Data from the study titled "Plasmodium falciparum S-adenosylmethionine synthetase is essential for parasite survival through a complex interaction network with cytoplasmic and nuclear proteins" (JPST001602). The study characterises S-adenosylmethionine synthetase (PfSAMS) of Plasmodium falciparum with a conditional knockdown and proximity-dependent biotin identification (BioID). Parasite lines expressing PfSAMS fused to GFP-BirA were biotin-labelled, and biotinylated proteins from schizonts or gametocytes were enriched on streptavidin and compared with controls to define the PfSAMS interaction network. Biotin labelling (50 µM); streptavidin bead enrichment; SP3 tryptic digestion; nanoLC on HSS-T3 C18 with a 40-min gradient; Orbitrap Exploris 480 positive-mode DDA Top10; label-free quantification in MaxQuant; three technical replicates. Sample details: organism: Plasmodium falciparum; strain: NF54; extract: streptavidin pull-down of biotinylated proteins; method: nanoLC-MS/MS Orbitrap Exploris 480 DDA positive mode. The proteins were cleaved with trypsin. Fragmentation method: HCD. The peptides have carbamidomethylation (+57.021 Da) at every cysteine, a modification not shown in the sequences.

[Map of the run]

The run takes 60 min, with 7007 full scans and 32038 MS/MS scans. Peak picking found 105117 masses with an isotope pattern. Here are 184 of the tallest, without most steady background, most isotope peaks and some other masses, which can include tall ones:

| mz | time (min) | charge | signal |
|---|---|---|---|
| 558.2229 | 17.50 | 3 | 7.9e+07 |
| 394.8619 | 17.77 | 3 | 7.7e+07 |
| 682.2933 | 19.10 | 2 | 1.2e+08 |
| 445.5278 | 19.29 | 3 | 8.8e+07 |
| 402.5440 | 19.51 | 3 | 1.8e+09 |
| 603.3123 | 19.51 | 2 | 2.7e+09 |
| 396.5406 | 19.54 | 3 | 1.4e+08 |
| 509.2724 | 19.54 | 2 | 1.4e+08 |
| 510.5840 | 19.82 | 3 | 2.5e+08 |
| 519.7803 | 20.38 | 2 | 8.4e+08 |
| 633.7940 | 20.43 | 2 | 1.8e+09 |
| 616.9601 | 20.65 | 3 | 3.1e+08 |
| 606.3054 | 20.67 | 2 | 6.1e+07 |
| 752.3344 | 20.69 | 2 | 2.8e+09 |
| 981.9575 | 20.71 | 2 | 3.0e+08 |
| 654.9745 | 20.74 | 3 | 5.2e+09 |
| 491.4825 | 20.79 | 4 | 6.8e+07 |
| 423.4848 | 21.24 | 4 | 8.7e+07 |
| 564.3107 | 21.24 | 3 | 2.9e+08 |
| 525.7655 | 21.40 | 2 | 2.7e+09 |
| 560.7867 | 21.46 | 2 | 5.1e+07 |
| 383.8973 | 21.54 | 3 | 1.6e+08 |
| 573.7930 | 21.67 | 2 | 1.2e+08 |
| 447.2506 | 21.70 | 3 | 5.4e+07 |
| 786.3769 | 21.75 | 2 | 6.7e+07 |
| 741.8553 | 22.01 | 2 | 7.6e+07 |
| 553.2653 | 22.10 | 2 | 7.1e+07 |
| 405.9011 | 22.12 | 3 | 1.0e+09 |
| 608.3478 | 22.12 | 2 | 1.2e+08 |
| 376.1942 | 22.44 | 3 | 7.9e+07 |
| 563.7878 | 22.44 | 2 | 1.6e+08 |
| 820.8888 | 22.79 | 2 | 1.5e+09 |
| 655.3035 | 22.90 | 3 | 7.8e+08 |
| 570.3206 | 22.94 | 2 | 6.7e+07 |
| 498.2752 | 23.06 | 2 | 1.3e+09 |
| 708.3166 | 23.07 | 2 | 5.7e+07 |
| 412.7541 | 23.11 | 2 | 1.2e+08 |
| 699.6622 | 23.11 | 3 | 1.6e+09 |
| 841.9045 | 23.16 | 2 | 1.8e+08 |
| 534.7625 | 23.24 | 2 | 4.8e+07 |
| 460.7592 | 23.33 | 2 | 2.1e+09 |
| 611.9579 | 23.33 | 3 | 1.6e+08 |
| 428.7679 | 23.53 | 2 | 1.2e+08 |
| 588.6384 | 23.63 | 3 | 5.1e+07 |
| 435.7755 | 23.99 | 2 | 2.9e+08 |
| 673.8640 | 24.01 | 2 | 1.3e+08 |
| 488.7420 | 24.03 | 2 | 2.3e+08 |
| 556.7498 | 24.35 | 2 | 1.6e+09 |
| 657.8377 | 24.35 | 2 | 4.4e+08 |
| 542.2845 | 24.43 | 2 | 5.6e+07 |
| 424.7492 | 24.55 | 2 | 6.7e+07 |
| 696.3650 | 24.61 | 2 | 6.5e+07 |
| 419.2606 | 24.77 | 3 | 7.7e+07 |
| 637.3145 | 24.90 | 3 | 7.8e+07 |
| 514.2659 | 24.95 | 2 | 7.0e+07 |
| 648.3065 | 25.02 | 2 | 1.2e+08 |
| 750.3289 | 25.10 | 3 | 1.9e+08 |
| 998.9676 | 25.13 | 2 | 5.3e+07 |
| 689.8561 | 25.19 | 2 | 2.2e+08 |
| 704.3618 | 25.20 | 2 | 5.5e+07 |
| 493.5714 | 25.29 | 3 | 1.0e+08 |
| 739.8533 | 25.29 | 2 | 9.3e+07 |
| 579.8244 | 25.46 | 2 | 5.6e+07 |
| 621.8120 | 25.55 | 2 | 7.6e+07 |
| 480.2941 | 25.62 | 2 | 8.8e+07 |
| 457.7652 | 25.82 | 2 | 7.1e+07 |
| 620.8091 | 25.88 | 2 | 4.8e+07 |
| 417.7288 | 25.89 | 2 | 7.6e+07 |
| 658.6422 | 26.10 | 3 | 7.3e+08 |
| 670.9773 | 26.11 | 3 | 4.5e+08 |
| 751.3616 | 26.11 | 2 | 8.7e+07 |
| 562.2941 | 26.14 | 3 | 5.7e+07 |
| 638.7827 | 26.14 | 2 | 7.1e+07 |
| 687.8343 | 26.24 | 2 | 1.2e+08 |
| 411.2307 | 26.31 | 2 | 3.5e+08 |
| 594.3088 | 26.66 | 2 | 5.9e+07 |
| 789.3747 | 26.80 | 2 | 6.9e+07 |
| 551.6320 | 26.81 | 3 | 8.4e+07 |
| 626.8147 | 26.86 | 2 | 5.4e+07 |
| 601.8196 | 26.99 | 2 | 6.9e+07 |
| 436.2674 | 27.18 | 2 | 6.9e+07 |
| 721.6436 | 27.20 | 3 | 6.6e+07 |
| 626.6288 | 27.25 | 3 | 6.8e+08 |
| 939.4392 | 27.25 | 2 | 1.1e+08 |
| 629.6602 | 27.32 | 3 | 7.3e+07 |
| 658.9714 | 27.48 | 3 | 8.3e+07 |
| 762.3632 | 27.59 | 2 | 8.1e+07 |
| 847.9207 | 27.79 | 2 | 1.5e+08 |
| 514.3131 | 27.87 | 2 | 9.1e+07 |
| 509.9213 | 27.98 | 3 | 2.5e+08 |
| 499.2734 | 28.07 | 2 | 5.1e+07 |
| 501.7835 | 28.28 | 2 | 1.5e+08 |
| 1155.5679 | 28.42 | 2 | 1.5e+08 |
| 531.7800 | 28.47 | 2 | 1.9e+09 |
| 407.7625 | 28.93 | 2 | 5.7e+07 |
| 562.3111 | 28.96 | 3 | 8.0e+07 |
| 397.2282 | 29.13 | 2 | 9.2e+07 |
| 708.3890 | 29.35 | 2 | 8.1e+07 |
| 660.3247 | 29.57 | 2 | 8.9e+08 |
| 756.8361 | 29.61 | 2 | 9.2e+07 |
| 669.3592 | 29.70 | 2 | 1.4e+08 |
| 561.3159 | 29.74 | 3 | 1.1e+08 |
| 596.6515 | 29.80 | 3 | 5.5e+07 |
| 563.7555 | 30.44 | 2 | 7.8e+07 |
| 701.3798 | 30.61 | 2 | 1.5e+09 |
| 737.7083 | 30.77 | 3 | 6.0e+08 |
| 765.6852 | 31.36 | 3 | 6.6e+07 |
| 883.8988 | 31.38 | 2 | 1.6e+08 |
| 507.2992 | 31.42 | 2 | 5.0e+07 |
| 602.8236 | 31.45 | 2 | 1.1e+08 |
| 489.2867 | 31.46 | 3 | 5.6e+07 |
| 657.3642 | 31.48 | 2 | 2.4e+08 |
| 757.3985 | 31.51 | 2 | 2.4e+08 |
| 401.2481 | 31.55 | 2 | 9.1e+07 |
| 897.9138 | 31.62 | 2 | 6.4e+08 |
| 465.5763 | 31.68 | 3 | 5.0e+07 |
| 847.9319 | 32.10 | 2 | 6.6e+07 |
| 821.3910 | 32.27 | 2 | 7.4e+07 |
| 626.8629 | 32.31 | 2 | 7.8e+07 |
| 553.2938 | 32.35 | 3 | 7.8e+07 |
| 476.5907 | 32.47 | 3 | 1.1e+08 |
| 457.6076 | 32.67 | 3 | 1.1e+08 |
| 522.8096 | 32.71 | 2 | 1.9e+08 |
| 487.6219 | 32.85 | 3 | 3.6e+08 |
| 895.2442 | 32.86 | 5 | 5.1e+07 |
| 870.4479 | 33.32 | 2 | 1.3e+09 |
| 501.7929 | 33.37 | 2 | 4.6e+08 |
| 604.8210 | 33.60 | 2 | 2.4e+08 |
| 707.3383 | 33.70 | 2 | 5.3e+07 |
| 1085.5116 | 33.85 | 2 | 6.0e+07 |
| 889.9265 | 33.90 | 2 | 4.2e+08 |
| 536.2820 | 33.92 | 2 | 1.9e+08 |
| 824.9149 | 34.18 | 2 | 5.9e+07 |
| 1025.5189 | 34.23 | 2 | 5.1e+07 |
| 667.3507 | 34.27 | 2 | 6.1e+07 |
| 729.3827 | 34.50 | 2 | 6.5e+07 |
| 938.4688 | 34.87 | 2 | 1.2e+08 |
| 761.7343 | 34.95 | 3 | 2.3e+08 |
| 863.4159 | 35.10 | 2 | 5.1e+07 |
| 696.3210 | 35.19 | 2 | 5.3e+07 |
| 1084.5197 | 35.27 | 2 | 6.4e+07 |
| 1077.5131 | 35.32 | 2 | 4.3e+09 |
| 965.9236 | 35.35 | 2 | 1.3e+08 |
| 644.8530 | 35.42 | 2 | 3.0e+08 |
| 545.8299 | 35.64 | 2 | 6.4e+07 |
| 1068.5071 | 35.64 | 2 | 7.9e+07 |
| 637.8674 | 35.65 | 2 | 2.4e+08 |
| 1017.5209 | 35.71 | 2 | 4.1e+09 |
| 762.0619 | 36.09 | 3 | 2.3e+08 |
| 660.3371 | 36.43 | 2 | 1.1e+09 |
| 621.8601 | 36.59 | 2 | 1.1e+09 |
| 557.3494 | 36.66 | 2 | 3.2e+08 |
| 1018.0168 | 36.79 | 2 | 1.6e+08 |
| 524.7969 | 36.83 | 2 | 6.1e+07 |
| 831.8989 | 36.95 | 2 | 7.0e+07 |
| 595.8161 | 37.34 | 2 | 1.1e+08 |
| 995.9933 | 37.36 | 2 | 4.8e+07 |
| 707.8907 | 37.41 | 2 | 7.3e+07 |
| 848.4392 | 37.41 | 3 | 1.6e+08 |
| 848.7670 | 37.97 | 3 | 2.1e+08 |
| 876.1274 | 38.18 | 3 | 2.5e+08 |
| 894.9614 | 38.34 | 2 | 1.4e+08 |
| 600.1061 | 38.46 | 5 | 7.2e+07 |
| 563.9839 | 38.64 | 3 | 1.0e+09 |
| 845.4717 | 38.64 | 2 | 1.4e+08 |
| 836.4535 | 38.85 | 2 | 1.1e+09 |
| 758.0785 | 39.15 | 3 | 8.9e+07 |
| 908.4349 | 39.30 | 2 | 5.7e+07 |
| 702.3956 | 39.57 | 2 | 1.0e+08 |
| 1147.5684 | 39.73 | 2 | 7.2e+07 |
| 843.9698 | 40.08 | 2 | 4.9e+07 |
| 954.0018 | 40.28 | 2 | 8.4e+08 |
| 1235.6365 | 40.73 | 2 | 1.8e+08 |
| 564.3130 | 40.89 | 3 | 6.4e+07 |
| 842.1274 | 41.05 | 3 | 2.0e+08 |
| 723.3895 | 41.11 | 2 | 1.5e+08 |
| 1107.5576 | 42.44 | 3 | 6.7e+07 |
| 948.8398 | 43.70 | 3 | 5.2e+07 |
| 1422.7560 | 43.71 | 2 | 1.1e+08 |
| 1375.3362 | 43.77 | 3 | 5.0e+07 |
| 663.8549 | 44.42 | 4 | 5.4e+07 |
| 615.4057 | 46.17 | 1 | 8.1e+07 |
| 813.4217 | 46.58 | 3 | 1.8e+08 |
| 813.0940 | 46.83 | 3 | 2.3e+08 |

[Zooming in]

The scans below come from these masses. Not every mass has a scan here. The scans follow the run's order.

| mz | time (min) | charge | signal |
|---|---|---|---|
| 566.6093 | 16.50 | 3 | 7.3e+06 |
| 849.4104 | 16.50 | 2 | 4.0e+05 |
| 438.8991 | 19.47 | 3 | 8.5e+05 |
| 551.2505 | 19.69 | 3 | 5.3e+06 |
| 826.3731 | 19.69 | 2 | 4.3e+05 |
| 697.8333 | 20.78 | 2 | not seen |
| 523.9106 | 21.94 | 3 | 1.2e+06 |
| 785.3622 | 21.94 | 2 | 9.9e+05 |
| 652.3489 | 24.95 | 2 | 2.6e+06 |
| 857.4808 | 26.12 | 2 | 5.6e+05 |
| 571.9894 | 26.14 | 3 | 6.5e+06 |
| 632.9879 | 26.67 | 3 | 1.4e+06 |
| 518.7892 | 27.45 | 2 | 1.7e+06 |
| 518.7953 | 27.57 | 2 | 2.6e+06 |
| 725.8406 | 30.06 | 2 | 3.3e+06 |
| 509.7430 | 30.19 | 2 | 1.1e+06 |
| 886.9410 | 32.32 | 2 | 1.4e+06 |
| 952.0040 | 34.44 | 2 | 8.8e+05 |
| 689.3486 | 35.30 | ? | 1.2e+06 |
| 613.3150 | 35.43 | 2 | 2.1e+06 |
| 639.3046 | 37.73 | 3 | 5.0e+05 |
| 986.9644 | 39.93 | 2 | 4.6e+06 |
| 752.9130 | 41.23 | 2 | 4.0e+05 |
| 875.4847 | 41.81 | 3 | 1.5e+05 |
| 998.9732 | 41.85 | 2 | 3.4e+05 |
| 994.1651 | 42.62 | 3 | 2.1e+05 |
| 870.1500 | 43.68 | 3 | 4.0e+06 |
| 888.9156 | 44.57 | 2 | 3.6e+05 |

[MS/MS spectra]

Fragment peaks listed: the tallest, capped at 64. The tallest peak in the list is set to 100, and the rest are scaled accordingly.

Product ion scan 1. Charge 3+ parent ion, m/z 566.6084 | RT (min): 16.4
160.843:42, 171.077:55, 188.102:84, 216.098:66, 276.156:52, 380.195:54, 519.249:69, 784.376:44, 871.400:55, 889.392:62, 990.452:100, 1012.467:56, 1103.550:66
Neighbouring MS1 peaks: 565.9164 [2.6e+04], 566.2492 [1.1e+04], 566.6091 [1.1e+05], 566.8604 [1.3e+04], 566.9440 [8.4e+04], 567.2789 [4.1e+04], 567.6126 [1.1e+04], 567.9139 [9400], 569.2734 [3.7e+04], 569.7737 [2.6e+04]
Peak annotations: 276.156 = y2 +EK, 519.249 = y4 +NE, 889.392 = y7 +NQQ, 990.452 = y8 +T, 1103.550 = y9 +L, 216.098 = b2 +NT, 871.400 = y7-H2O, 188.102 = a2, 380.195 = internal IEH
Candidate: NTIEHLTNQQNEEK
Est. probability: 90%

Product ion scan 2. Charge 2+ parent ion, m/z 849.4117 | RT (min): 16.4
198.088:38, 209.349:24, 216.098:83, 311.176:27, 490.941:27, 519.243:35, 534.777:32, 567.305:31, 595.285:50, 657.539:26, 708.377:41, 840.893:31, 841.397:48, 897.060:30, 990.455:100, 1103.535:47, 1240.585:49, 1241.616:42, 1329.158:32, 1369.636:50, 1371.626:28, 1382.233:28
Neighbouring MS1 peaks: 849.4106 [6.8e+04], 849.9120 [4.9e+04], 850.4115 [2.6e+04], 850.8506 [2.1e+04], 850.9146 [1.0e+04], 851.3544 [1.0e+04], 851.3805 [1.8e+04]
The same neutral mass as scan 1, in a different charge state and at about the same time. Shared peaks include scan 1's b2, y4, y8 and y9.
Peak annotations: 519.243 = y4, 990.455 = y8, 1103.535 = y9 +L, 1240.585 = y10 +H, 1369.636 = y11 +E, 216.098 = b2 +NT, 595.285 = b5 +IEH, 198.088 = b2-H2O, 840.893 = precursor-NH3++, 841.397 = precursor-NH3++ isotope
Candidate: NTIEHLTNQQNEEK
Est. probability: 90%

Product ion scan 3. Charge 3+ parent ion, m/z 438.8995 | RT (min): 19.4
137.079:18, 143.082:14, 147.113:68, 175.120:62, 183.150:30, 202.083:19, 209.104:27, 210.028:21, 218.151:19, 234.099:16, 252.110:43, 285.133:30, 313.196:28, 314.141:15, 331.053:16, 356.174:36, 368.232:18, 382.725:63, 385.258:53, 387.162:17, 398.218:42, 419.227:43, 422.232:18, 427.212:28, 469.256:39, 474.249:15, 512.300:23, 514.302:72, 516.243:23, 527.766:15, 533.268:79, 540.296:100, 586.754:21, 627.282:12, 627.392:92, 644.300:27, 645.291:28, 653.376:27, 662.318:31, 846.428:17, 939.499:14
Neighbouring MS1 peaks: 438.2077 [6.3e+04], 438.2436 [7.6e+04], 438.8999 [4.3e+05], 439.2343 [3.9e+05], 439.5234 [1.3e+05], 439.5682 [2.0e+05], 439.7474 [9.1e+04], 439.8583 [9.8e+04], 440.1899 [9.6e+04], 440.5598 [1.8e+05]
Peak annotations: 147.113 = y1 +K, 218.151 = y2 +A, 419.227 = y4 +SN, 533.268 = y5 +N, 662.318 = y6 +E, 846.428 = y8 +AL, 527.766 = y10++ +HA, 398.218 = b3 +IFH, 469.256 = b4 +A, 540.296 = b5 +A, 653.376 = b6 +L, 516.243 = y5-NH3, 644.300 = y6-H2O, 645.291 = y6-NH3, 512.300 = a5, 143.082 = internal AA, 202.083 = internal NS, 209.104 = internal HA, 285.133 = internal FH, 356.174 = internal FHA, 387.162 = internal NSNA, 427.212 = internal FHAA
Candidate: IFHAALENSNAK
Est. probability: 99%

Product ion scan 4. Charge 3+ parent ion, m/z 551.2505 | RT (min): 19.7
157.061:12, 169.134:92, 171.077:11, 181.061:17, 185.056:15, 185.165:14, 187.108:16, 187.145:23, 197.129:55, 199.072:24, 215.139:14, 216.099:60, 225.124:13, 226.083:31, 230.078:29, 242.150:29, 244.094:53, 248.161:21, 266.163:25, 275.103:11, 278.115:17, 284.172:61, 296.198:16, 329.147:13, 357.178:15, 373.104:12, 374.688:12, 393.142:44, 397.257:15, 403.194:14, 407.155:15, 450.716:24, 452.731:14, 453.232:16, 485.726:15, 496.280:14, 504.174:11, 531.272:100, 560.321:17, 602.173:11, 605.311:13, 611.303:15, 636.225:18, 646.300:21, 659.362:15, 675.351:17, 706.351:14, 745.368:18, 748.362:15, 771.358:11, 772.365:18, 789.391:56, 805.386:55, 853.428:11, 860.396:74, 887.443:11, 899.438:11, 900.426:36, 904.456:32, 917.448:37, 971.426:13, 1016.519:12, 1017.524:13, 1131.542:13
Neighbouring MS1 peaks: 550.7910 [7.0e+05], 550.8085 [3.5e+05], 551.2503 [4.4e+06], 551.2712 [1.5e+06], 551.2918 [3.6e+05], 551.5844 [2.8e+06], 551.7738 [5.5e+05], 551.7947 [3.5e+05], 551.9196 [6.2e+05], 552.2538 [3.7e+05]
Peak annotations: 284.172 = y2 +HK, 397.257 = y3 +I, 560.321 = y4 +Y, 675.351 = y5 +D, 789.391 = y6 +N, 917.448 = y7 +Q, 1016.519 = y8 +V, 1131.542 = y9 +D, 244.094 = b2 +NE, 407.155 = b3 +Y, 636.225 = b5 +ND, 266.163 = y2-H2O, 772.365 = y6-NH3, 899.438 = y7-H2O, 900.426 = y7-NH3, 450.716 = y7-NH3++, 226.083 = b2-H2O, 504.174 = b4-NH3, 216.099 = a2, 329.147 = internal NDV, 393.142 = internal YND, 1017.524 = y8 isotope
Candidate: NEYNDVQNDYIHK
Est. probability: 99%
Another precursor seems to contribute: IQDVDPVCR, charge 2, m/z 551.27; its peaks: 242.150 = b2, 357.178 = b3, 531.272 = y4, 646.300 = y5, 745.368 = y6, 860.396 = y7

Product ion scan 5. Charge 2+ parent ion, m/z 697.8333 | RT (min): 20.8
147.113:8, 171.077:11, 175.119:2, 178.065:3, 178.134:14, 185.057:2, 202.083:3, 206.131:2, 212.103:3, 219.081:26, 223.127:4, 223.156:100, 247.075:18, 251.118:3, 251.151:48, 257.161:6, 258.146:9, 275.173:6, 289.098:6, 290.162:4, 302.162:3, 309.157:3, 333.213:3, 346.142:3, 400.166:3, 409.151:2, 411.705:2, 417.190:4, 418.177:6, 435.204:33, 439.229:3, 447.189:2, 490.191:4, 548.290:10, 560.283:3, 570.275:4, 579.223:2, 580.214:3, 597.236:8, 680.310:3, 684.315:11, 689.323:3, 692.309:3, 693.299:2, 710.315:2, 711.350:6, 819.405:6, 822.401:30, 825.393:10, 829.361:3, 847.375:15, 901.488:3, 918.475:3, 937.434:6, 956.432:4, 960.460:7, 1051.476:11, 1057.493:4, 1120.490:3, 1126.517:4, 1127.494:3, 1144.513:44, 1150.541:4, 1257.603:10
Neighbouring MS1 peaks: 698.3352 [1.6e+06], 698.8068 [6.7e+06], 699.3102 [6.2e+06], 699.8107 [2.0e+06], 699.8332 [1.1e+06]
Peak annotations: 147.113 = y1 +K, 275.173 = y2 +Q, 435.204 = y3 +C, 548.290 = y4 +I, 711.350 = y5 +Y, 825.393 = y6 +N, 956.432 = y7 +M, 1057.493 = y8 +T, 1144.513 = y9 +S, 1257.603 = y10 +I, 251.151 = b2 +HI, 439.229 = b4 +ST, 570.275 = b5 +M, 684.315 = b6 +N, 847.375 = b7 +Y, 960.460 = b8 +I, 1120.490 = b9 +C, 257.161 = y2-H2O, 258.146 = y2-NH3, 417.190 = y3-H2O, 418.177 = y3-NH3, 1126.517 = y9-H2O, 1127.494 = y9-NH3, 829.361 = b7-H2O, 223.156 = a2, 689.323 = precursor-NH3++, 289.098 = internal CQ
Candidate: HISTMNYICQK
Est. probability: 99%
Another precursor seems to contribute: DMVNDPNYDSVK, charge 2, m/z 698.81; its peaks: 247.075 = b2, 333.213 = y3, 346.142 = b3, 822.401 = y7, 937.434 = y8, 1051.476 = y9, 1150.541 = y10

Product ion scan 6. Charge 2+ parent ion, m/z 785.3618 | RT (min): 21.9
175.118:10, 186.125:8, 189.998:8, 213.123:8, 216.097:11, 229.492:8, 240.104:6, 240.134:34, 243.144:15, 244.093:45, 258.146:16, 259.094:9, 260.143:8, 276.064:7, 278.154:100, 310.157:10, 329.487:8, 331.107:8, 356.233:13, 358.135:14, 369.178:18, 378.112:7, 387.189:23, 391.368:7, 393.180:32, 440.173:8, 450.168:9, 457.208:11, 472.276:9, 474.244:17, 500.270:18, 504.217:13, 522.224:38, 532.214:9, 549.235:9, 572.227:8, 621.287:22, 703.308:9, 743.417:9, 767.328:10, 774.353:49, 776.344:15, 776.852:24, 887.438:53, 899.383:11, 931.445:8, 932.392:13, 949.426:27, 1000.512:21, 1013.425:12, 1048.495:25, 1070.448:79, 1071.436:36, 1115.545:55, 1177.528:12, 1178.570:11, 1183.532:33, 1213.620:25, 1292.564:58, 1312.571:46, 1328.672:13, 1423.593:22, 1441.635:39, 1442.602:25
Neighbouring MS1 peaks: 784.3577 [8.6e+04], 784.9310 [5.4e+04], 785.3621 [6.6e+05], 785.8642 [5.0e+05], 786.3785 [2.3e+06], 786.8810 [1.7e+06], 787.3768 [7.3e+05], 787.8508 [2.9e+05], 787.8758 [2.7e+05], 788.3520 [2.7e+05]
Peak annotations: 278.154 = y2 +MK, 393.180 = y3 +D, 522.224 = y4 +E, 621.287 = y5 +V, 899.383 = y7 +DY, 1013.425 = y8 +N, 1070.448 = y9 +G, 1183.532 = y10 +L, 1312.571 = y11 +E, 258.146 = b2 +KE, 387.189 = b3 +E, 500.270 = b4 +L, 949.426 = b8, 1048.495 = b9 +V, 1177.528 = b10 +E, 1292.564 = b11 +D, 1423.593 = b12 +M, 260.143 = y2-H2O, 504.217 = y4-H2O, 767.328 = y6-NH3, 240.134 = b2-H2O, 369.178 = b3-H2O, 932.392 = b8-NH3, 703.308 = b12-H2O++, 472.276 = a4, 776.852 = precursor-NH3++, 259.094 = internal EE
Candidate: KEELGNDYVEDMK
Est. probability: 99%

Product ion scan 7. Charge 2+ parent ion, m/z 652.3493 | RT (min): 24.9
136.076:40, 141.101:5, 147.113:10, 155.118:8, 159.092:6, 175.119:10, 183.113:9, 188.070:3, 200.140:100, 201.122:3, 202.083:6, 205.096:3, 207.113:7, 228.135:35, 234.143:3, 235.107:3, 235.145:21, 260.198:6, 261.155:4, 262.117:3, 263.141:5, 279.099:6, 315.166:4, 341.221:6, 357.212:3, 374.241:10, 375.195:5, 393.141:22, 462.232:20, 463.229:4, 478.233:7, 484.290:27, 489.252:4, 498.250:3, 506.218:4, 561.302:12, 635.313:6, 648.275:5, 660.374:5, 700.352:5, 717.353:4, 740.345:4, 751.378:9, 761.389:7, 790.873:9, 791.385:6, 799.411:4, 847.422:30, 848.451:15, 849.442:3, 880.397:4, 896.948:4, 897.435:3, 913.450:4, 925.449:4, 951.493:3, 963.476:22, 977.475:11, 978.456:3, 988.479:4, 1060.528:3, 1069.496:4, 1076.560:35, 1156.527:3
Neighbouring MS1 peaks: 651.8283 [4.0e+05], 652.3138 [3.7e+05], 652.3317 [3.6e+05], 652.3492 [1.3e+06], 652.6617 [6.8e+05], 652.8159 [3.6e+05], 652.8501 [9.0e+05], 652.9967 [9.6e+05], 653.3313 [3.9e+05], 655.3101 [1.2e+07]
Peak annotations: 147.113 = y1 +K, 261.155 = y2 +N, 375.195 = y3 +N, 462.232 = y4 +S, 561.302 = y5 +V, 660.374 = y6 +V, 848.451 = y8 +ST, 963.476 = y9 +D, 1076.560 = y10 +L, 228.135 = b2 +NI, 341.221 = b3 +L, 200.140 = a2, 183.113 = internal TV-H2O, 201.122 = internal TV, 202.083 = internal SN
Candidate: NILDSTVVSNNK
Est. probability: 99%

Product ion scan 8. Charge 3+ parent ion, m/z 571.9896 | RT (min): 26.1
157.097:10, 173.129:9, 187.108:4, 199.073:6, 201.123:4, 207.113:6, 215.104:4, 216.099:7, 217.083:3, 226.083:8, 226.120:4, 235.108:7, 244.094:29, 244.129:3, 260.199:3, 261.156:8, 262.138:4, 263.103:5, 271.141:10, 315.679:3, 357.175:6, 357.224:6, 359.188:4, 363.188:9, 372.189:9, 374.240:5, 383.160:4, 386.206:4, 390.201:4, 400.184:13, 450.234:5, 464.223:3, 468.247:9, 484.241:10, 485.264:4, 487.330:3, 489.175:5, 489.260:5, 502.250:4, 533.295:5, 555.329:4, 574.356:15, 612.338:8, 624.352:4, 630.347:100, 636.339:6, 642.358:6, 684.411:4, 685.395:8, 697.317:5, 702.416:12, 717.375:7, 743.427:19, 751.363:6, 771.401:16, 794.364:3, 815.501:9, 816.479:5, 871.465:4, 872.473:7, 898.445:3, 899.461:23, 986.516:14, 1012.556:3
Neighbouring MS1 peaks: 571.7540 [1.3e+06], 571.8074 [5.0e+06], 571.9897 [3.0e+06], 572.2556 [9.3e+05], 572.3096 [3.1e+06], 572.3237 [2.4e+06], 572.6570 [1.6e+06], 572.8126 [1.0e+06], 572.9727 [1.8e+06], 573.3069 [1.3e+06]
Peak annotations: 260.199 = y2 +LK, 374.240 = y3 +N, 487.330 = y4 +L, 574.356 = y5 +S, 702.416 = y6 +Q, 815.501 = y7 +L, 201.123 = b2 +SL, 357.224 = b3 +R, 555.329 = b5 +PT, 642.358 = b6 +S, 771.401 = b7 +E, 386.206 = b7++, 899.461 = b8 +Q, 450.234 = b8++, 1012.556 = b9 +L, 684.411 = y6-H2O, 685.395 = y6-NH3, 624.352 = b6-H2O, 173.129 = a2, 871.465 = a8
Candidate: SLRPTSEQLQSLNLK
Est. probability: 99%
Another precursor seems to contribute: GVNEIPGLTDK, charge 2, m/z 571.81; its peaks: 157.097 = b2, 262.138 = y2, 271.141 = b3, 363.188 = y3, 400.184 = b4, 533.295 = y5, 630.347 = y6, 743.427 = y7, 872.473 = y8, 986.516 = y9

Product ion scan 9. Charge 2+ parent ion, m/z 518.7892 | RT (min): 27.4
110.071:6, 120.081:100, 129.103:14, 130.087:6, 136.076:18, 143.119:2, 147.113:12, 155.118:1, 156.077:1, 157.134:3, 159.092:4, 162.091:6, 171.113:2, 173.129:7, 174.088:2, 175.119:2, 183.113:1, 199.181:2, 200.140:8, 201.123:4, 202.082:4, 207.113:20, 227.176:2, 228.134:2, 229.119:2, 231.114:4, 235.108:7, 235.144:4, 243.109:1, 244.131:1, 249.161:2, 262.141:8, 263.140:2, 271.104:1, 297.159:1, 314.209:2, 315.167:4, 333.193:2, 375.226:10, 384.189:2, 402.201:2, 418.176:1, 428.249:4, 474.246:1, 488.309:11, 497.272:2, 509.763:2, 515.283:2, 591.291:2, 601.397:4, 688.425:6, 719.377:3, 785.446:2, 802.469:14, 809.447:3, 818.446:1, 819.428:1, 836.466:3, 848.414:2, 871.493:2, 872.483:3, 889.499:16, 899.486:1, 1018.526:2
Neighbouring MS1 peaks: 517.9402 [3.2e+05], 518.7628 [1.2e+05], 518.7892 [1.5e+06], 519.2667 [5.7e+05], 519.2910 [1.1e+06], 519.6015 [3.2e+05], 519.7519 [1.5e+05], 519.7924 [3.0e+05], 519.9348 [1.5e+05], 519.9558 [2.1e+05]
Peak annotations: 147.113 = y1 +K, 262.141 = y2 +D, 375.226 = y3 +L, 488.309 = y4 +L, 601.397 = y5 +I, 688.425 = y6 +S, 802.469 = y7 +N, 889.499 = y8 +S, 235.108 = b2 +FS, 129.103 = y1-H2O, 130.087 = y1-NH3, 244.131 = y2-H2O, 785.446 = y7-NH3, 871.493 = y8-H2O, 872.483 = y8-NH3, 418.176 = b4-H2O, 207.113 = a2, 173.129 = internal SI-CO, 174.088 = internal SN-CO, 183.113 = internal SI-H2O, 199.181 = internal IL-CO, 201.123 = internal SI, 202.082 = internal SN, 227.176 = internal IL, 229.119 = internal LD, 314.209 = internal SIL, 315.167 = internal NSI, 402.201 = internal SNSI, 428.249 = internal NSIL, 120.081 = immonium F
Candidate: FSNSILLDK
Est. probability: 99%

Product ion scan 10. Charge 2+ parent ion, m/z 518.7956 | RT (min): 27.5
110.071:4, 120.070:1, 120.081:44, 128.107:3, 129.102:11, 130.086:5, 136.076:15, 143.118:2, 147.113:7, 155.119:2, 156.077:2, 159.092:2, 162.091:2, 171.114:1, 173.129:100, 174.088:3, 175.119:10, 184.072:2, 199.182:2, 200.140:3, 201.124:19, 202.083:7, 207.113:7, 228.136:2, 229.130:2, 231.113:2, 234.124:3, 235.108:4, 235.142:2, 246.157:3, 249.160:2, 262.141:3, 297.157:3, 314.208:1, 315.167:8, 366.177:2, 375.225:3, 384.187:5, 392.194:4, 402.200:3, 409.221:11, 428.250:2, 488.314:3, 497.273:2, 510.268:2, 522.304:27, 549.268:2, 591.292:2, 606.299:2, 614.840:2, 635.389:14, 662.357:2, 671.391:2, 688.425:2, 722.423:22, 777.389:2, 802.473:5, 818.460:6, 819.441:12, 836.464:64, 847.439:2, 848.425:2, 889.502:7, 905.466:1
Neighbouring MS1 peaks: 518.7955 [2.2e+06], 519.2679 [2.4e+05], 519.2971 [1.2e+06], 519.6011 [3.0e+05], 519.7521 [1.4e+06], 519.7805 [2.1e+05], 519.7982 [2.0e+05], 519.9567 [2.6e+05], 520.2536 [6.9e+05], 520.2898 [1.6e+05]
Peak annotations: 175.119 = y1 +R, 246.157 = y2 +A, 409.221 = y3 +Y, 522.304 = y4 +I, 635.389 = y5 +L, 722.423 = y6 +S, 836.464 = y7 +N, 201.124 = b2 +SI, 315.167 = b3 +N, 402.200 = b4 +S, 229.130 = y2-NH3, 392.194 = y3-NH3, 818.460 = y7-H2O, 819.441 = y7-NH3, 297.157 = b3-H2O, 384.187 = b4-H2O, 497.273 = b5-H2O, 173.129 = a2, 174.088 = internal NS-CO, 184.072 = internal NS-H2O, 200.140 = internal IN-CO, 202.083 = internal NS, 207.113 = internal YA-CO, 228.136 = internal IN, 235.108 = internal YA, 314.208 = internal SLI, 428.250 = internal INSL, 136.076 = immonium Y
Candidate: SINSLIYAR
Est. probability: 99%

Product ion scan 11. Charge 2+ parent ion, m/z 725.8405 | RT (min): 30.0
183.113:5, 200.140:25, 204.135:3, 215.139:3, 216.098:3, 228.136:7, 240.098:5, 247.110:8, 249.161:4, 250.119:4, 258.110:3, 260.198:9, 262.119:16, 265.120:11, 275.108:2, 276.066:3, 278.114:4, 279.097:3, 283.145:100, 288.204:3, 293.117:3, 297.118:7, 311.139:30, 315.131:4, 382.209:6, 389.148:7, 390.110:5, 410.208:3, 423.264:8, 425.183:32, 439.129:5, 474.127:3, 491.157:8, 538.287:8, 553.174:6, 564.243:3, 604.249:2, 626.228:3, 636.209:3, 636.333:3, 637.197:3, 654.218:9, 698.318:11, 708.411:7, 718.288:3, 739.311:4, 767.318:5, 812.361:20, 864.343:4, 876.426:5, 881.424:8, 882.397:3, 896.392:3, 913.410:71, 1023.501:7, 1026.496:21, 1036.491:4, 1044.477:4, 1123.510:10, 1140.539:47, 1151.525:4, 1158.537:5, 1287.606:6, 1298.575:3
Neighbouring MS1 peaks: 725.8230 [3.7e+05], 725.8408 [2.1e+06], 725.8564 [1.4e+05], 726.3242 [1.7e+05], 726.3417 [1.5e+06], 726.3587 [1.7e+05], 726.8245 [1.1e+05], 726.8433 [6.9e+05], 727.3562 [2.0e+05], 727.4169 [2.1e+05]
Peak annotations: 260.198 = y2 +IK, 423.264 = y3 +Y, 538.287 = y4 +D, 698.318 = y5 +C, 812.361 = y6 +N, 913.410 = y7 +T, 1026.496 = y8 +I, 1140.539 = y9 +N, 1287.606 = y10 +F, 311.139 = b2 +YF, 425.183 = b3 +N, 896.392 = y7-NH3, 1123.510 = y9-NH3, 283.145 = a2, 200.140 = internal NI-CO, 215.139 = internal IT, 216.098 = internal TN, 228.136 = internal NI, 262.119 = internal FN, 276.066 = internal CD, 279.097 = internal DY, 390.110 = internal NCD, 439.129 = internal CDY, 491.157 = internal TNCD, 553.174 = internal NCDY
Candidate: YFNITNCDYIK
Est. probability: 99%

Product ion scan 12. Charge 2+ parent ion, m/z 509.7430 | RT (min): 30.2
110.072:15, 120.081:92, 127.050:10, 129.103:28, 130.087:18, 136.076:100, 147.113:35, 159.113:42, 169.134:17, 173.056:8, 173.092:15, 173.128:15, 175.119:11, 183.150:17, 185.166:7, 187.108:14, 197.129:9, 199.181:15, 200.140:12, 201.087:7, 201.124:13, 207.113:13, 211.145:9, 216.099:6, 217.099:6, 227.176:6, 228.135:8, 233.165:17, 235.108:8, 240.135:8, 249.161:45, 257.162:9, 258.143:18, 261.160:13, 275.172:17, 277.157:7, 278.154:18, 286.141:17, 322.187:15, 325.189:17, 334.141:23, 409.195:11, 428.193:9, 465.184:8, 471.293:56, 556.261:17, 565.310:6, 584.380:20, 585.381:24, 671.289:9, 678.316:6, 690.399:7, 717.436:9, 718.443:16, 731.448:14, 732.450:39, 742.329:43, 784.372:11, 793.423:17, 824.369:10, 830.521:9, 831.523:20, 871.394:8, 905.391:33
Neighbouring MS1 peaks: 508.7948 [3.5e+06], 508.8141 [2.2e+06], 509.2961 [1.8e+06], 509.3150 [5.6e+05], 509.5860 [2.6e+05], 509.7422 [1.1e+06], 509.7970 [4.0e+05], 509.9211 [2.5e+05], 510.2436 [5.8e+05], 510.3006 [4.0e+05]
Peak annotations: 147.113 = y1 +K, 278.154 = y2 +M, 409.195 = y3 +M, 556.261 = y4 +F, 671.289 = y5 +D, 742.329 = y6 +A, 905.391 = y7 +Y, 277.157 = b2 +IY, 129.103 = y1-H2O, 130.087 = y1-NH3, 249.161 = a2, 334.141 = internal ADF, 465.184 = internal ADFM, 120.081 = immonium F, 136.076 = immonium Y
Candidate: IYADFMMK
Est. probability: 99%
Another precursor seems to contribute: GDIFLPVQK, charge 2, m/z 508.80; its peaks: 173.056 = b2, 275.172 = y2, 286.141 = b3, 471.293 = y4, 584.380 = y5, 731.448 = y6

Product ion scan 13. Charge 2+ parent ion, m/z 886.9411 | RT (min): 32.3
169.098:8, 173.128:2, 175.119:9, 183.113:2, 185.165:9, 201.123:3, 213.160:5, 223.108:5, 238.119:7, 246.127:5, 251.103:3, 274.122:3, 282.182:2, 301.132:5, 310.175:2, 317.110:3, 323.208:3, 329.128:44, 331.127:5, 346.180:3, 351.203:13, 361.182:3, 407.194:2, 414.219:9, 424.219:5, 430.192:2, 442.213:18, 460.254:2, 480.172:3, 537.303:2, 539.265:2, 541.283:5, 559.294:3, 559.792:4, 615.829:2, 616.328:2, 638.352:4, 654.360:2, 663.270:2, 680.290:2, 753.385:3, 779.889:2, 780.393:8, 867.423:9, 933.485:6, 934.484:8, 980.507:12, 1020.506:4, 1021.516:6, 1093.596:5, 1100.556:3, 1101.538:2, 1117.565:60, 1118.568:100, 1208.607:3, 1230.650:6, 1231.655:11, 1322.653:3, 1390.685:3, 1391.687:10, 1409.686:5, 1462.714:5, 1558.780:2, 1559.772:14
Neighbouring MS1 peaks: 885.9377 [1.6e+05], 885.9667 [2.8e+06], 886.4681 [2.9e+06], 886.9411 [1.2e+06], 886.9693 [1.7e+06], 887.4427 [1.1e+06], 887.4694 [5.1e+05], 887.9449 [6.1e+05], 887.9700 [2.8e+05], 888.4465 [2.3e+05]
Peak annotations: 310.175 = y2 +YK, 424.219 = y3 +N, 537.303 = y4 +L, 638.352 = y5 +T, 753.385 = y6 +D, 867.423 = y7 +N, 980.507 = y8 +I, 1093.596 = y9 +I, 1208.607 = y10 +D, 1322.653 = y11 +N, 1409.686 = y12 +S, 201.123 = b2 +LS, 680.290 = b6, 1020.506 = b9 +IIN, 407.194 = y3-NH3, 1391.687 = y12-H2O, 183.113 = b2-H2O, 346.180 = b3-H2O, 663.270 = b6-NH3, 173.128 = a2
Candidate: LSYSNDIINDTLNYK
Est. probability: 99%
Another precursor seems to contribute: VIPACLPSPNYVVADR, charge 2, m/z 885.97; its peaks: 175.119 = y1, 213.160 = b2, 361.182 = y3, 460.254 = y4, 541.283 = b5, 654.360 = b6, 933.485 = y8, 1117.565 = y10, 1230.650 = y11, 1390.685 = y12

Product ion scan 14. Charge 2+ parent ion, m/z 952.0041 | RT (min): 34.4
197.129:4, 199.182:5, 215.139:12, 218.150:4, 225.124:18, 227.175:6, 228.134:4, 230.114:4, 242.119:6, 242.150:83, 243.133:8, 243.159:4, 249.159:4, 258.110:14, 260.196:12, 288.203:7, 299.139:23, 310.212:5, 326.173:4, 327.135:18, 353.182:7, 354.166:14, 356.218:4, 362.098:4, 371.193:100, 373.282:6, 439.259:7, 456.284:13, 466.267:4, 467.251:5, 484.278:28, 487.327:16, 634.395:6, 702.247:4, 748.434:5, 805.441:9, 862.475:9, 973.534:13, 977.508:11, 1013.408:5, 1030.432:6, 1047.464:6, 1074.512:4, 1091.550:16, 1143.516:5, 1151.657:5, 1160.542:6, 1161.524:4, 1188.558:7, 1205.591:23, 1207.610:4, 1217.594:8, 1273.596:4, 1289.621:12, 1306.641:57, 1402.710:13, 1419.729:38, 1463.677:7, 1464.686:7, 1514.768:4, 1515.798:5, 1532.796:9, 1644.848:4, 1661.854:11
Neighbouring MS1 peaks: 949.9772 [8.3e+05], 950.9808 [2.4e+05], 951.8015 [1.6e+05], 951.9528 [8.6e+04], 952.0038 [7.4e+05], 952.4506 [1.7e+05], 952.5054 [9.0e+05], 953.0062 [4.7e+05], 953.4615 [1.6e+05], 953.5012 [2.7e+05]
Peak annotations: 260.196 = y2 +LK, 373.282 = y3 +L, 487.327 = y4 +N, 634.395 = y5 +F, 748.434 = y6 +N, 862.475 = y7 +N, 977.508 = y8 +D, 1091.550 = y9 +N, 1205.591 = y10 +N, 1306.641 = y11 +T, 1419.729 = y12 +L, 1532.796 = y13 +I, 1661.854 = y14 +E, 242.150 = b2 +LQ, 371.193 = b3 +E, 484.278 = b4 +I, 1074.512 = y9-NH3, 1188.558 = y10-NH3, 1289.621 = y11-NH3, 1402.710 = y12-NH3, 1515.798 = y13-NH3, 225.124 = b2-NH3, 353.182 = b3-H2O, 354.166 = b3-NH3, 466.267 = b4-H2O, 467.251 = b4-NH3, 456.284 = a4, 197.129 = internal LT-H2O, 199.182 = internal IL-CO, 215.139 = internal LT, 227.175 = internal IL, 228.134 = internal NL, 230.114 = internal QE-CO, 243.133 = internal EI, 258.110 = internal QE, 356.218 = internal EIL
Candidate: LQEILTNNDNNFNLLK
Est. probability: 99%

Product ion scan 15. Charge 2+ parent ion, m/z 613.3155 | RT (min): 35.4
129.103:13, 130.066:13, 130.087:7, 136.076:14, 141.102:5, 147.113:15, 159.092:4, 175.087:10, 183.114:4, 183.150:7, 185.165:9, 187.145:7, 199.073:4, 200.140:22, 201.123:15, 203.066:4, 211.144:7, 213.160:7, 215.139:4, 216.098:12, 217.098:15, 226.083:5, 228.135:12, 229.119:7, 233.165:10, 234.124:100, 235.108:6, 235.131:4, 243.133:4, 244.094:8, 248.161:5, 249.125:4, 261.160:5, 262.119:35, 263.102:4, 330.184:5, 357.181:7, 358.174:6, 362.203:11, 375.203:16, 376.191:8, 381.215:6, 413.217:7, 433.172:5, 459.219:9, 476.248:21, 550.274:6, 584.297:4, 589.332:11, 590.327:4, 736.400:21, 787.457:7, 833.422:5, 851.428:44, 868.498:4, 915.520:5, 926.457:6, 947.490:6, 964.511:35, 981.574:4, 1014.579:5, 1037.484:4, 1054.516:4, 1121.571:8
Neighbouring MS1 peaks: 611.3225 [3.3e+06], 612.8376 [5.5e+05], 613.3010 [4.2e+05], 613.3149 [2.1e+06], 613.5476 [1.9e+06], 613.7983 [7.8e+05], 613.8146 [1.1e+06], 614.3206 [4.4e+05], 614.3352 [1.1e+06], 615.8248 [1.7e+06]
Peak annotations: 147.113 = y1 +K, 248.161 = y2 +T, 362.203 = y3 +N, 476.248 = y4 +N, 589.332 = y5 +L, 736.400 = y6 +F, 851.428 = y7 +D, 964.511 = y8 +I, 262.119 = b2 +NF, 375.203 = b3 +I, 129.103 = y1-H2O, 130.087 = y1-NH3, 459.219 = y4-NH3, 833.422 = y7-H2O, 947.490 = y8-NH3, 358.174 = b3-NH3, 234.124 = a2, 200.140 = internal LN-CO, 201.123 = internal ID-CO, 216.098 = internal NT, 228.135 = internal LN, 229.119 = internal ID, 233.165 = internal FI-CO, 235.108 = internal DF-CO, 261.160 = internal FI, 263.102 = internal DF
Candidate: NFIDFLNNTK
Est. probability: 99%

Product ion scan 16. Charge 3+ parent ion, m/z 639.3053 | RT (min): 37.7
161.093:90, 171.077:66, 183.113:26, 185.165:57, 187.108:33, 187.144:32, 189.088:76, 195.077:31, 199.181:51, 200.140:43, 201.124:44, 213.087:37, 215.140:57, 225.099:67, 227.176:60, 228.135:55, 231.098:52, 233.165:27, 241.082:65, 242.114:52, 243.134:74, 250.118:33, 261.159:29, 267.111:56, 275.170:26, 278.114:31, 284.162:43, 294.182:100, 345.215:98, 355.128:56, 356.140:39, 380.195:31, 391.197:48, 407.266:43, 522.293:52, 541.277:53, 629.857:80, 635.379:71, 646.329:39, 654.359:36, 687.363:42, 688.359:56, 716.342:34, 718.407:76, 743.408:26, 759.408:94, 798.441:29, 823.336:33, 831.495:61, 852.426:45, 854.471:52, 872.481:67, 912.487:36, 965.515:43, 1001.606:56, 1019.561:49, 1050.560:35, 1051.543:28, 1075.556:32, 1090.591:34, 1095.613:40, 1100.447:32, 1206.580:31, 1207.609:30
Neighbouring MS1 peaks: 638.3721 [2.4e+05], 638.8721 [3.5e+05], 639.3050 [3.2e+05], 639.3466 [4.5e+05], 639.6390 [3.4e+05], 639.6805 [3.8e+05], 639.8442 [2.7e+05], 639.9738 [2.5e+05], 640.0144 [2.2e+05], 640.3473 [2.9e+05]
Peak annotations: 294.182 = y2 +FK, 407.266 = y3 +I, 522.293 = y4 +D, 635.379 = y5 +L, 798.441 = y6 +Y, 912.487 = y7 +N, 1075.556 = y8 +Y, 1206.580 = y9 +M, 241.082 = b2-H2O, 355.128 = b3-H2O, 823.336 = b7-H2O, 1100.447 = b9-H2O, 231.098 = a2, 356.140 = internal SHM, 391.197 = internal NYL
Candidate: EENISHMYNYLDIFK
Est. probability: 99%
Another precursor seems to contribute: STLEINYLQSLLHEQK, charge 3, m/z 639.35; its peaks: 189.088 = b2, 275.170 = y2, 541.277 = y4, 654.359 = y5, 854.471 = y7, 1095.613 = y9

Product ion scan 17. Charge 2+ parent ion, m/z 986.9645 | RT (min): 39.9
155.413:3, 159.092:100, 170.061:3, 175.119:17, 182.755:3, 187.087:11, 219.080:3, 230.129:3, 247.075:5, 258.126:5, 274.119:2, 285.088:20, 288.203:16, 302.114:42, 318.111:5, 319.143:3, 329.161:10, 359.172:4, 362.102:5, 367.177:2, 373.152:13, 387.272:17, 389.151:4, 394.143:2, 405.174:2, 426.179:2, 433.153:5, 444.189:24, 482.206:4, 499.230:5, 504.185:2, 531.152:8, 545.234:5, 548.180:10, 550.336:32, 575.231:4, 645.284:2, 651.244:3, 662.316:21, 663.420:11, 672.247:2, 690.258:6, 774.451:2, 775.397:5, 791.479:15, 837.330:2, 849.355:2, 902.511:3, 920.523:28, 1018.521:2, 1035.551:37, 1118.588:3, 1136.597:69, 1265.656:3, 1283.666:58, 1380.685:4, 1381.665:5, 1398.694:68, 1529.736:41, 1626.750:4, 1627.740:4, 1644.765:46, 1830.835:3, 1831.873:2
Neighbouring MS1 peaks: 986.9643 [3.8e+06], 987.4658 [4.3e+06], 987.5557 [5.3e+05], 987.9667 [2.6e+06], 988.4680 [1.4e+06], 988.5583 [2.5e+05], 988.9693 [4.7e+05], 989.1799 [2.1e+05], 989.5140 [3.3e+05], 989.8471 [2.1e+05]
Peak annotations: 175.119 = y1 +R, 288.203 = y2 +L, 387.272 = y3 +V, 550.336 = y4 +Y, 663.420 = y5 +I, 791.479 = y6 +Q, 920.523 = y7 +E, 1035.551 = y8 +D, 1136.597 = y9 +T, 1283.666 = y10 +F, 1398.694 = y11 +D, 1529.736 = y12 +M, 1644.765 = y13 +D, 1830.835 = y14 +W, 329.161 = b3 +AAW, 444.189 = b4 +D, 575.231 = b5 +M, 690.258 = b6 +D, 837.330 = b7 +F, 774.451 = y6-NH3, 902.511 = y7-H2O, 1018.521 = y8-NH3, 1118.588 = y9-H2O, 1265.656 = y10-H2O, 1380.685 = y11-H2O, 1381.665 = y11-NH3, 1626.750 = y13-H2O, 1627.740 = y13-NH3, 426.179 = b4-H2O, 672.247 = b6-H2O, 219.080 = internal DM-CO, 230.129 = internal AW-CO, 247.075 = internal DM, 258.126 = internal AW, 274.119 = internal WD-CO, 302.114 = internal WD, 362.102 = internal DMD, 373.152 = internal AWD, 394.143 = internal MDF, 433.153 = internal WDM, 548.180 = internal WDMD, 159.092 = immonium W
Candidate: AAWDMDFTDEQIYVLR
Est. probability: 99%

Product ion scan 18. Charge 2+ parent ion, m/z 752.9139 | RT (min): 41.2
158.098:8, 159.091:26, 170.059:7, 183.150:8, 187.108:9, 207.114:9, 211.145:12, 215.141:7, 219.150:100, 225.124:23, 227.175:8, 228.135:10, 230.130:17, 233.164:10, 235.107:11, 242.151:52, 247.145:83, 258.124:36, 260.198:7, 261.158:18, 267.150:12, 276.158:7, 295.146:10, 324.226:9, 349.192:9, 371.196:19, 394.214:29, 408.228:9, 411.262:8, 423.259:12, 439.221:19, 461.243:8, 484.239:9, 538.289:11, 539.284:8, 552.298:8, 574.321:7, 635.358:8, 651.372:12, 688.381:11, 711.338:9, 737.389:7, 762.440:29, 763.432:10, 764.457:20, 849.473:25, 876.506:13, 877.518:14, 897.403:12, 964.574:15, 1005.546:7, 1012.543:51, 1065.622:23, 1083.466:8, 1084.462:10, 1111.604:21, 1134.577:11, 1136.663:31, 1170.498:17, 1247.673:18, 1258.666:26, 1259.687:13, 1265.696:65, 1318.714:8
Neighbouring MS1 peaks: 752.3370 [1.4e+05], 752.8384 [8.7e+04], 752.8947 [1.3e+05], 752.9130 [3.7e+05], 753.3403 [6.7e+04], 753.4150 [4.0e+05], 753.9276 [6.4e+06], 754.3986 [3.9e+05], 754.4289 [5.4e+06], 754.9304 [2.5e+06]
Peak annotations: 276.158 = y2 +EK, 439.221 = y3 +Y, 552.298 = y4 +L, 762.440 = y6 +PL, 849.473 = y7 +S, 1012.543 = y8 +Y, 1111.604 = y9 +V, 1258.666 = y10 +F, 247.145 = b2 +VF, 394.214 = b3 +F, 219.150 = a2, 324.226 = internal PLL, 411.262 = internal SPLL, 461.243 = internal YSPL
Candidate: VFFVYSPLLYEK
Est. probability: 99%

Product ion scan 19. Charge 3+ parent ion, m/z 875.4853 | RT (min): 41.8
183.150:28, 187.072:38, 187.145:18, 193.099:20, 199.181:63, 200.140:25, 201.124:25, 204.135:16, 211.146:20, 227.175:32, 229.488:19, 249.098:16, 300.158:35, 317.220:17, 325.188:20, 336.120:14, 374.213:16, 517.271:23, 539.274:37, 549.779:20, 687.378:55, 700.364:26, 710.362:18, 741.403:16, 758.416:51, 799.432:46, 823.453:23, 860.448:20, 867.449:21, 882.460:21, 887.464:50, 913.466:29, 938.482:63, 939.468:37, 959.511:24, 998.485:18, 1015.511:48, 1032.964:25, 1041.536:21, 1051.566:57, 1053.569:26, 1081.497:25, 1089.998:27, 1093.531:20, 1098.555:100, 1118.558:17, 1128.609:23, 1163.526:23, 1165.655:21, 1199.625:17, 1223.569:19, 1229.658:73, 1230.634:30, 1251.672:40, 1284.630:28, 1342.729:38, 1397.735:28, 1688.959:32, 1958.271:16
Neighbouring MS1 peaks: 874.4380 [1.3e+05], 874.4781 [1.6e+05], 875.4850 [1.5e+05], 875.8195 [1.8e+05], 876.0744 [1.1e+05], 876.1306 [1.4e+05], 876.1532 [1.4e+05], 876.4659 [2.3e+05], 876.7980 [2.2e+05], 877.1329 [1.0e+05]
Peak annotations: 317.220 = y3 +AVK, 710.362 = y6 +EYT, 823.453 = y7 +L, 938.482 = y8 +D, 1051.566 = y9 +I, 1251.672 = y11 +SL, 1688.959 = y15, 1199.625 = y21++, 227.175 = b2 +IL, 374.213 = b3 +M(+15.99), 517.271 = b9++, 687.378 = b12++ +INI, 201.124 = y4-NH3++, 1015.511 = b9-H2O, 1128.609 = b10-H2O, 1230.634 = b22-H2O++, 199.181 = a2, 325.188 = internal PIN, 336.120 = internal GYD
Candidate: ILM(+15.99)GYDVKPINISLIDLEYTAVK
Est. probability: 90%
Another precursor seems to contribute: RVEESVVNQGWITLQEAGINLDR, charge 3, m/z 876.13; its peaks: 700.364 = b6, 758.416 = y7, 799.432 = b7, 913.466 = b8, 1041.536 = b9, 1098.555 = b10, 1284.630 = b11, 1342.729 = y12

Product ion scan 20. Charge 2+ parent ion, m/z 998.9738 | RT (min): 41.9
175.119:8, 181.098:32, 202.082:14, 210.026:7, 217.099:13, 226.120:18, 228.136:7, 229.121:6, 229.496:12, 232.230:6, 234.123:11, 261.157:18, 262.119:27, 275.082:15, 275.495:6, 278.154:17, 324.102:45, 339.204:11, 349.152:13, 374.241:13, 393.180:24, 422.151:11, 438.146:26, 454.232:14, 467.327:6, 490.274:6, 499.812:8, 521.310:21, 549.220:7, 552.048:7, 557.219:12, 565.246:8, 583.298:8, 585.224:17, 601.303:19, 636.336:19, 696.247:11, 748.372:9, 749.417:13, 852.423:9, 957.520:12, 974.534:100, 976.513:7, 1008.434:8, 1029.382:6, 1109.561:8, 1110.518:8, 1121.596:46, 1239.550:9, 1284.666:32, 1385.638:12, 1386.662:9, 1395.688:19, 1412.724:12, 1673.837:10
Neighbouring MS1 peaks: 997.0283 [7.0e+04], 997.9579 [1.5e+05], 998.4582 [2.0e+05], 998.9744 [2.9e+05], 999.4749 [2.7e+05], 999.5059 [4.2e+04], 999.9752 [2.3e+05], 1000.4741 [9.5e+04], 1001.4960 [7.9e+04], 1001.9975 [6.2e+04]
Peak annotations: 261.157 = y2 +NK, 374.241 = y3 +L, 521.310 = y4 +F, 636.336 = y5 +D, 749.417 = y6 +L, 974.534 = y8 +PQ, 1121.596 = y9 +F, 1284.666 = y10 +Y, 1412.724 = y11 +Q, 1673.837 = y13 +NF, 324.102 = b2 +YC, 438.146 = b3 +N, 1395.688 = y11-NH3, 696.247 = b5-NH3, 226.120 = internal PQ, 228.136 = internal LN, 234.123 = internal NF-CO, 262.119 = internal NF, 275.082 = internal CN, 339.204 = internal PQL, 422.151 = internal CNF, 454.232 = internal PQLD, 601.303 = internal PQLDF
Candidate: YCNFQYFPQLDFLNK
Est. probability: 99%

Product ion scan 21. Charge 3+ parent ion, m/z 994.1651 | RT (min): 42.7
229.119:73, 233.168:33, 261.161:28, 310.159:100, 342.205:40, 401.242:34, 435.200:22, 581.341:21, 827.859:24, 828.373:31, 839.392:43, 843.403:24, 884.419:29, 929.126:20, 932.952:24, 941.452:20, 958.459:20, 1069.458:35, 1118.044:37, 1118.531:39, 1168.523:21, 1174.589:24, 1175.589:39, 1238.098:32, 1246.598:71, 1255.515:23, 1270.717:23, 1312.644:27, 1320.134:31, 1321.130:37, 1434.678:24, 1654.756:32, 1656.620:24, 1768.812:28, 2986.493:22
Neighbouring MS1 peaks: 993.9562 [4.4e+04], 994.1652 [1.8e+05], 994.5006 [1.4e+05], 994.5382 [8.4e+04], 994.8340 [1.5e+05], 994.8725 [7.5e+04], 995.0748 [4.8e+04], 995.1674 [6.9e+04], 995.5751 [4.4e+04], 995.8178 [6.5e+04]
Peak annotations: 839.392 = y7, 1069.458 = y9 +DD, 1168.523 = y10 +V, 1654.756 = y14, 827.859 = y14++, 884.419 = y15++ +L, 1118.044 = y17++ +K(+226.08)I, 1174.589 = y18++ +L, 1246.598 = y20++ +GS, 1320.134 = y21++ +F, 229.119 = b2 +ID, 342.205 = b3 +I, 1238.098 = y20-NH3++
Candidate: IDIFGSLK(+226.08)ILDENKVDDTSFNNEK
Est. probability: 40%

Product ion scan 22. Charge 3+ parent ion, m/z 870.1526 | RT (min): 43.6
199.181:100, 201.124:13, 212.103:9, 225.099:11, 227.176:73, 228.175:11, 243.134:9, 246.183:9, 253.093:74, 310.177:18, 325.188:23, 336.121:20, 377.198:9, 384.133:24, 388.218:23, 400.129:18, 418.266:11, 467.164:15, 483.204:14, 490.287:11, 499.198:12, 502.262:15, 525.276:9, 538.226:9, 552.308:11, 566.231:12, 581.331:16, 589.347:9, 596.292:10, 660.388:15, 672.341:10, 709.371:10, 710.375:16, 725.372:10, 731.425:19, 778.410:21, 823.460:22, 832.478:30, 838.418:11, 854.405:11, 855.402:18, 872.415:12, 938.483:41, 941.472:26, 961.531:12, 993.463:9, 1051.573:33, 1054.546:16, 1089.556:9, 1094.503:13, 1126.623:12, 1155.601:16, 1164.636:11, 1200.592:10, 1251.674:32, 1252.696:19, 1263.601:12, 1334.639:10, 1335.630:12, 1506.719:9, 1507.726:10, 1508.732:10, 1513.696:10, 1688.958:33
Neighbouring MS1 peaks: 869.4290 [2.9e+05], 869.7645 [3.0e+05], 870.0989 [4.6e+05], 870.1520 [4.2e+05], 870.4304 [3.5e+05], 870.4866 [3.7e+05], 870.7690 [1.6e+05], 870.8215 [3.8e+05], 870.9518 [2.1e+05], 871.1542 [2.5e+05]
Relative to scan 19, the neutral mass is about 16.00 Da lighter. The peaks in common include that scan's b2, y6, y7, y8, y9, y11 and y15.
Peak annotations: 246.183 = y2 +VK, 418.266 = y4 +TA, 581.331 = y5 +Y, 710.375 = y6 +E, 823.460 = y7 +L, 938.483 = y8 +D, 1051.573 = y9 +I, 1164.636 = y10 +L, 1251.674 = y11 +S, 1688.958 = y15, 227.176 = b2 +IL, 201.124 = y4-NH3++, 199.181 = a2, 325.188 = internal PIN, 336.121 = internal GYD, 467.164 = internal MGYD
Candidate: ILMGYDVKPINISLIDLEYTAVK
Est. probability: 99%
Another precursor seems to contribute: DHM(+15.99)VLLEFVTAAGITHGMDELYK, charge 3, m/z 869.43; its peaks: 253.093 = b2, 310.177 = y2, 400.129 = b3, 499.198 = b4, 552.308 = y4, 725.372 = b6, 854.405 = b7, 1263.601 = y11, 1334.639 = y12

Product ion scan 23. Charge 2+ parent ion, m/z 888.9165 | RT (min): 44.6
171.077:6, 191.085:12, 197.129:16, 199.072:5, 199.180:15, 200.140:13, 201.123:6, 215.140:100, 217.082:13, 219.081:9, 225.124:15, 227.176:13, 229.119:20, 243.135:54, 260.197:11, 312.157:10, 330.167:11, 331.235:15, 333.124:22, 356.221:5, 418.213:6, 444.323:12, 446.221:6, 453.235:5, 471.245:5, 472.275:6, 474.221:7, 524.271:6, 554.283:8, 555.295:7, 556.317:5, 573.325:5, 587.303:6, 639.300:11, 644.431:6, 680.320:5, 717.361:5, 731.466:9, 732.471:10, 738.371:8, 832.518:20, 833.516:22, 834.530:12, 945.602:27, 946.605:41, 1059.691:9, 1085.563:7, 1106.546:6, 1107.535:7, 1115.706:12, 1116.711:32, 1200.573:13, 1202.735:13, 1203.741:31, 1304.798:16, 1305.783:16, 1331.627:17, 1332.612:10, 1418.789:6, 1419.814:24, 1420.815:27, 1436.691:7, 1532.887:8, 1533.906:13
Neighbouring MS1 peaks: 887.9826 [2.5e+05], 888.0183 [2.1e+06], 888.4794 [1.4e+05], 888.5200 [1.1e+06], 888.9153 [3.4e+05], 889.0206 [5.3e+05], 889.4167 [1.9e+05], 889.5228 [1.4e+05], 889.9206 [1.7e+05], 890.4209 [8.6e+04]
Peak annotations: 524.271 = y4, 639.300 = y5 +D, 738.371 = y6 +V, 1085.563 = y9 +SFL, 1200.573 = y10 +N(+0.98), 1331.627 = y11 +M, 219.081 = b2 +SM, 333.124 = b3 +N, 191.085 = a2
Candidate: SMNIMN(+0.98)SFLVDTFEK
Est. probability: 90%

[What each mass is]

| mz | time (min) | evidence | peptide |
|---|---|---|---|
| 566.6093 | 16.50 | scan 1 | NTIEHLTNQQNEEK |
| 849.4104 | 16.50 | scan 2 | NTIEHLTNQQNEEK |
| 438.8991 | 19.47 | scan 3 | IFHAALENSNAK |
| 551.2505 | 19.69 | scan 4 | NEYNDVQNDYIHK |
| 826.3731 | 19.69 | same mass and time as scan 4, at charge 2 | NEYNDVQNDYIHK |
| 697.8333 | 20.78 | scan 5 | HISTMNYICQK |
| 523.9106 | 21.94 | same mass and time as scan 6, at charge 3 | KEELGNDYVEDMK |
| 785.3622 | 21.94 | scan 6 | KEELGNDYVEDMK |
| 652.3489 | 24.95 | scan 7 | NILDSTVVSNNK |
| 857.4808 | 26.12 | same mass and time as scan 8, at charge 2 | SLRPTSEQLQSLNLK |
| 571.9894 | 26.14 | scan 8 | SLRPTSEQLQSLNLK |
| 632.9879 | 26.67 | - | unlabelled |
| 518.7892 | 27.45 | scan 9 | FSNSILLDK |
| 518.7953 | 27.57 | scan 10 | SINSLIYAR |
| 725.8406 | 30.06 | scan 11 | YFNITNCDYIK |
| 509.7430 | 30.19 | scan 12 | IYADFMMK |
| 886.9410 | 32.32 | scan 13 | LSYSNDIINDTLNYK |
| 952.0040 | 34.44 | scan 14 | LQEILTNNDNNFNLLK |
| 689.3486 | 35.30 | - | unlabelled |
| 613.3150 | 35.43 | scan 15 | NFIDFLNNTK |
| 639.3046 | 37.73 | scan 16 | EENISHMYNYLDIFK |
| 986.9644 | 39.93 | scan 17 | AAWDMDFTDEQIYVLR |
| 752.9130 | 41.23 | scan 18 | VFFVYSPLLYEK |
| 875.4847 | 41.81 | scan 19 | ILM(+15.99)GYDVKPINISLIDLEYTAVK |
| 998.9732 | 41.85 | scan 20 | YCNFQYFPQLDFLNK |
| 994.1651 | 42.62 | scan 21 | IDIFGSLK(+226.08)ILDENKVDDTSFNNEK (only a guess) |
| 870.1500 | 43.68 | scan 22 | ILMGYDVKPINISLIDLEYTAVK |
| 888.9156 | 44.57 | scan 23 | SMNIMN(+0.98)SFLVDTFEK |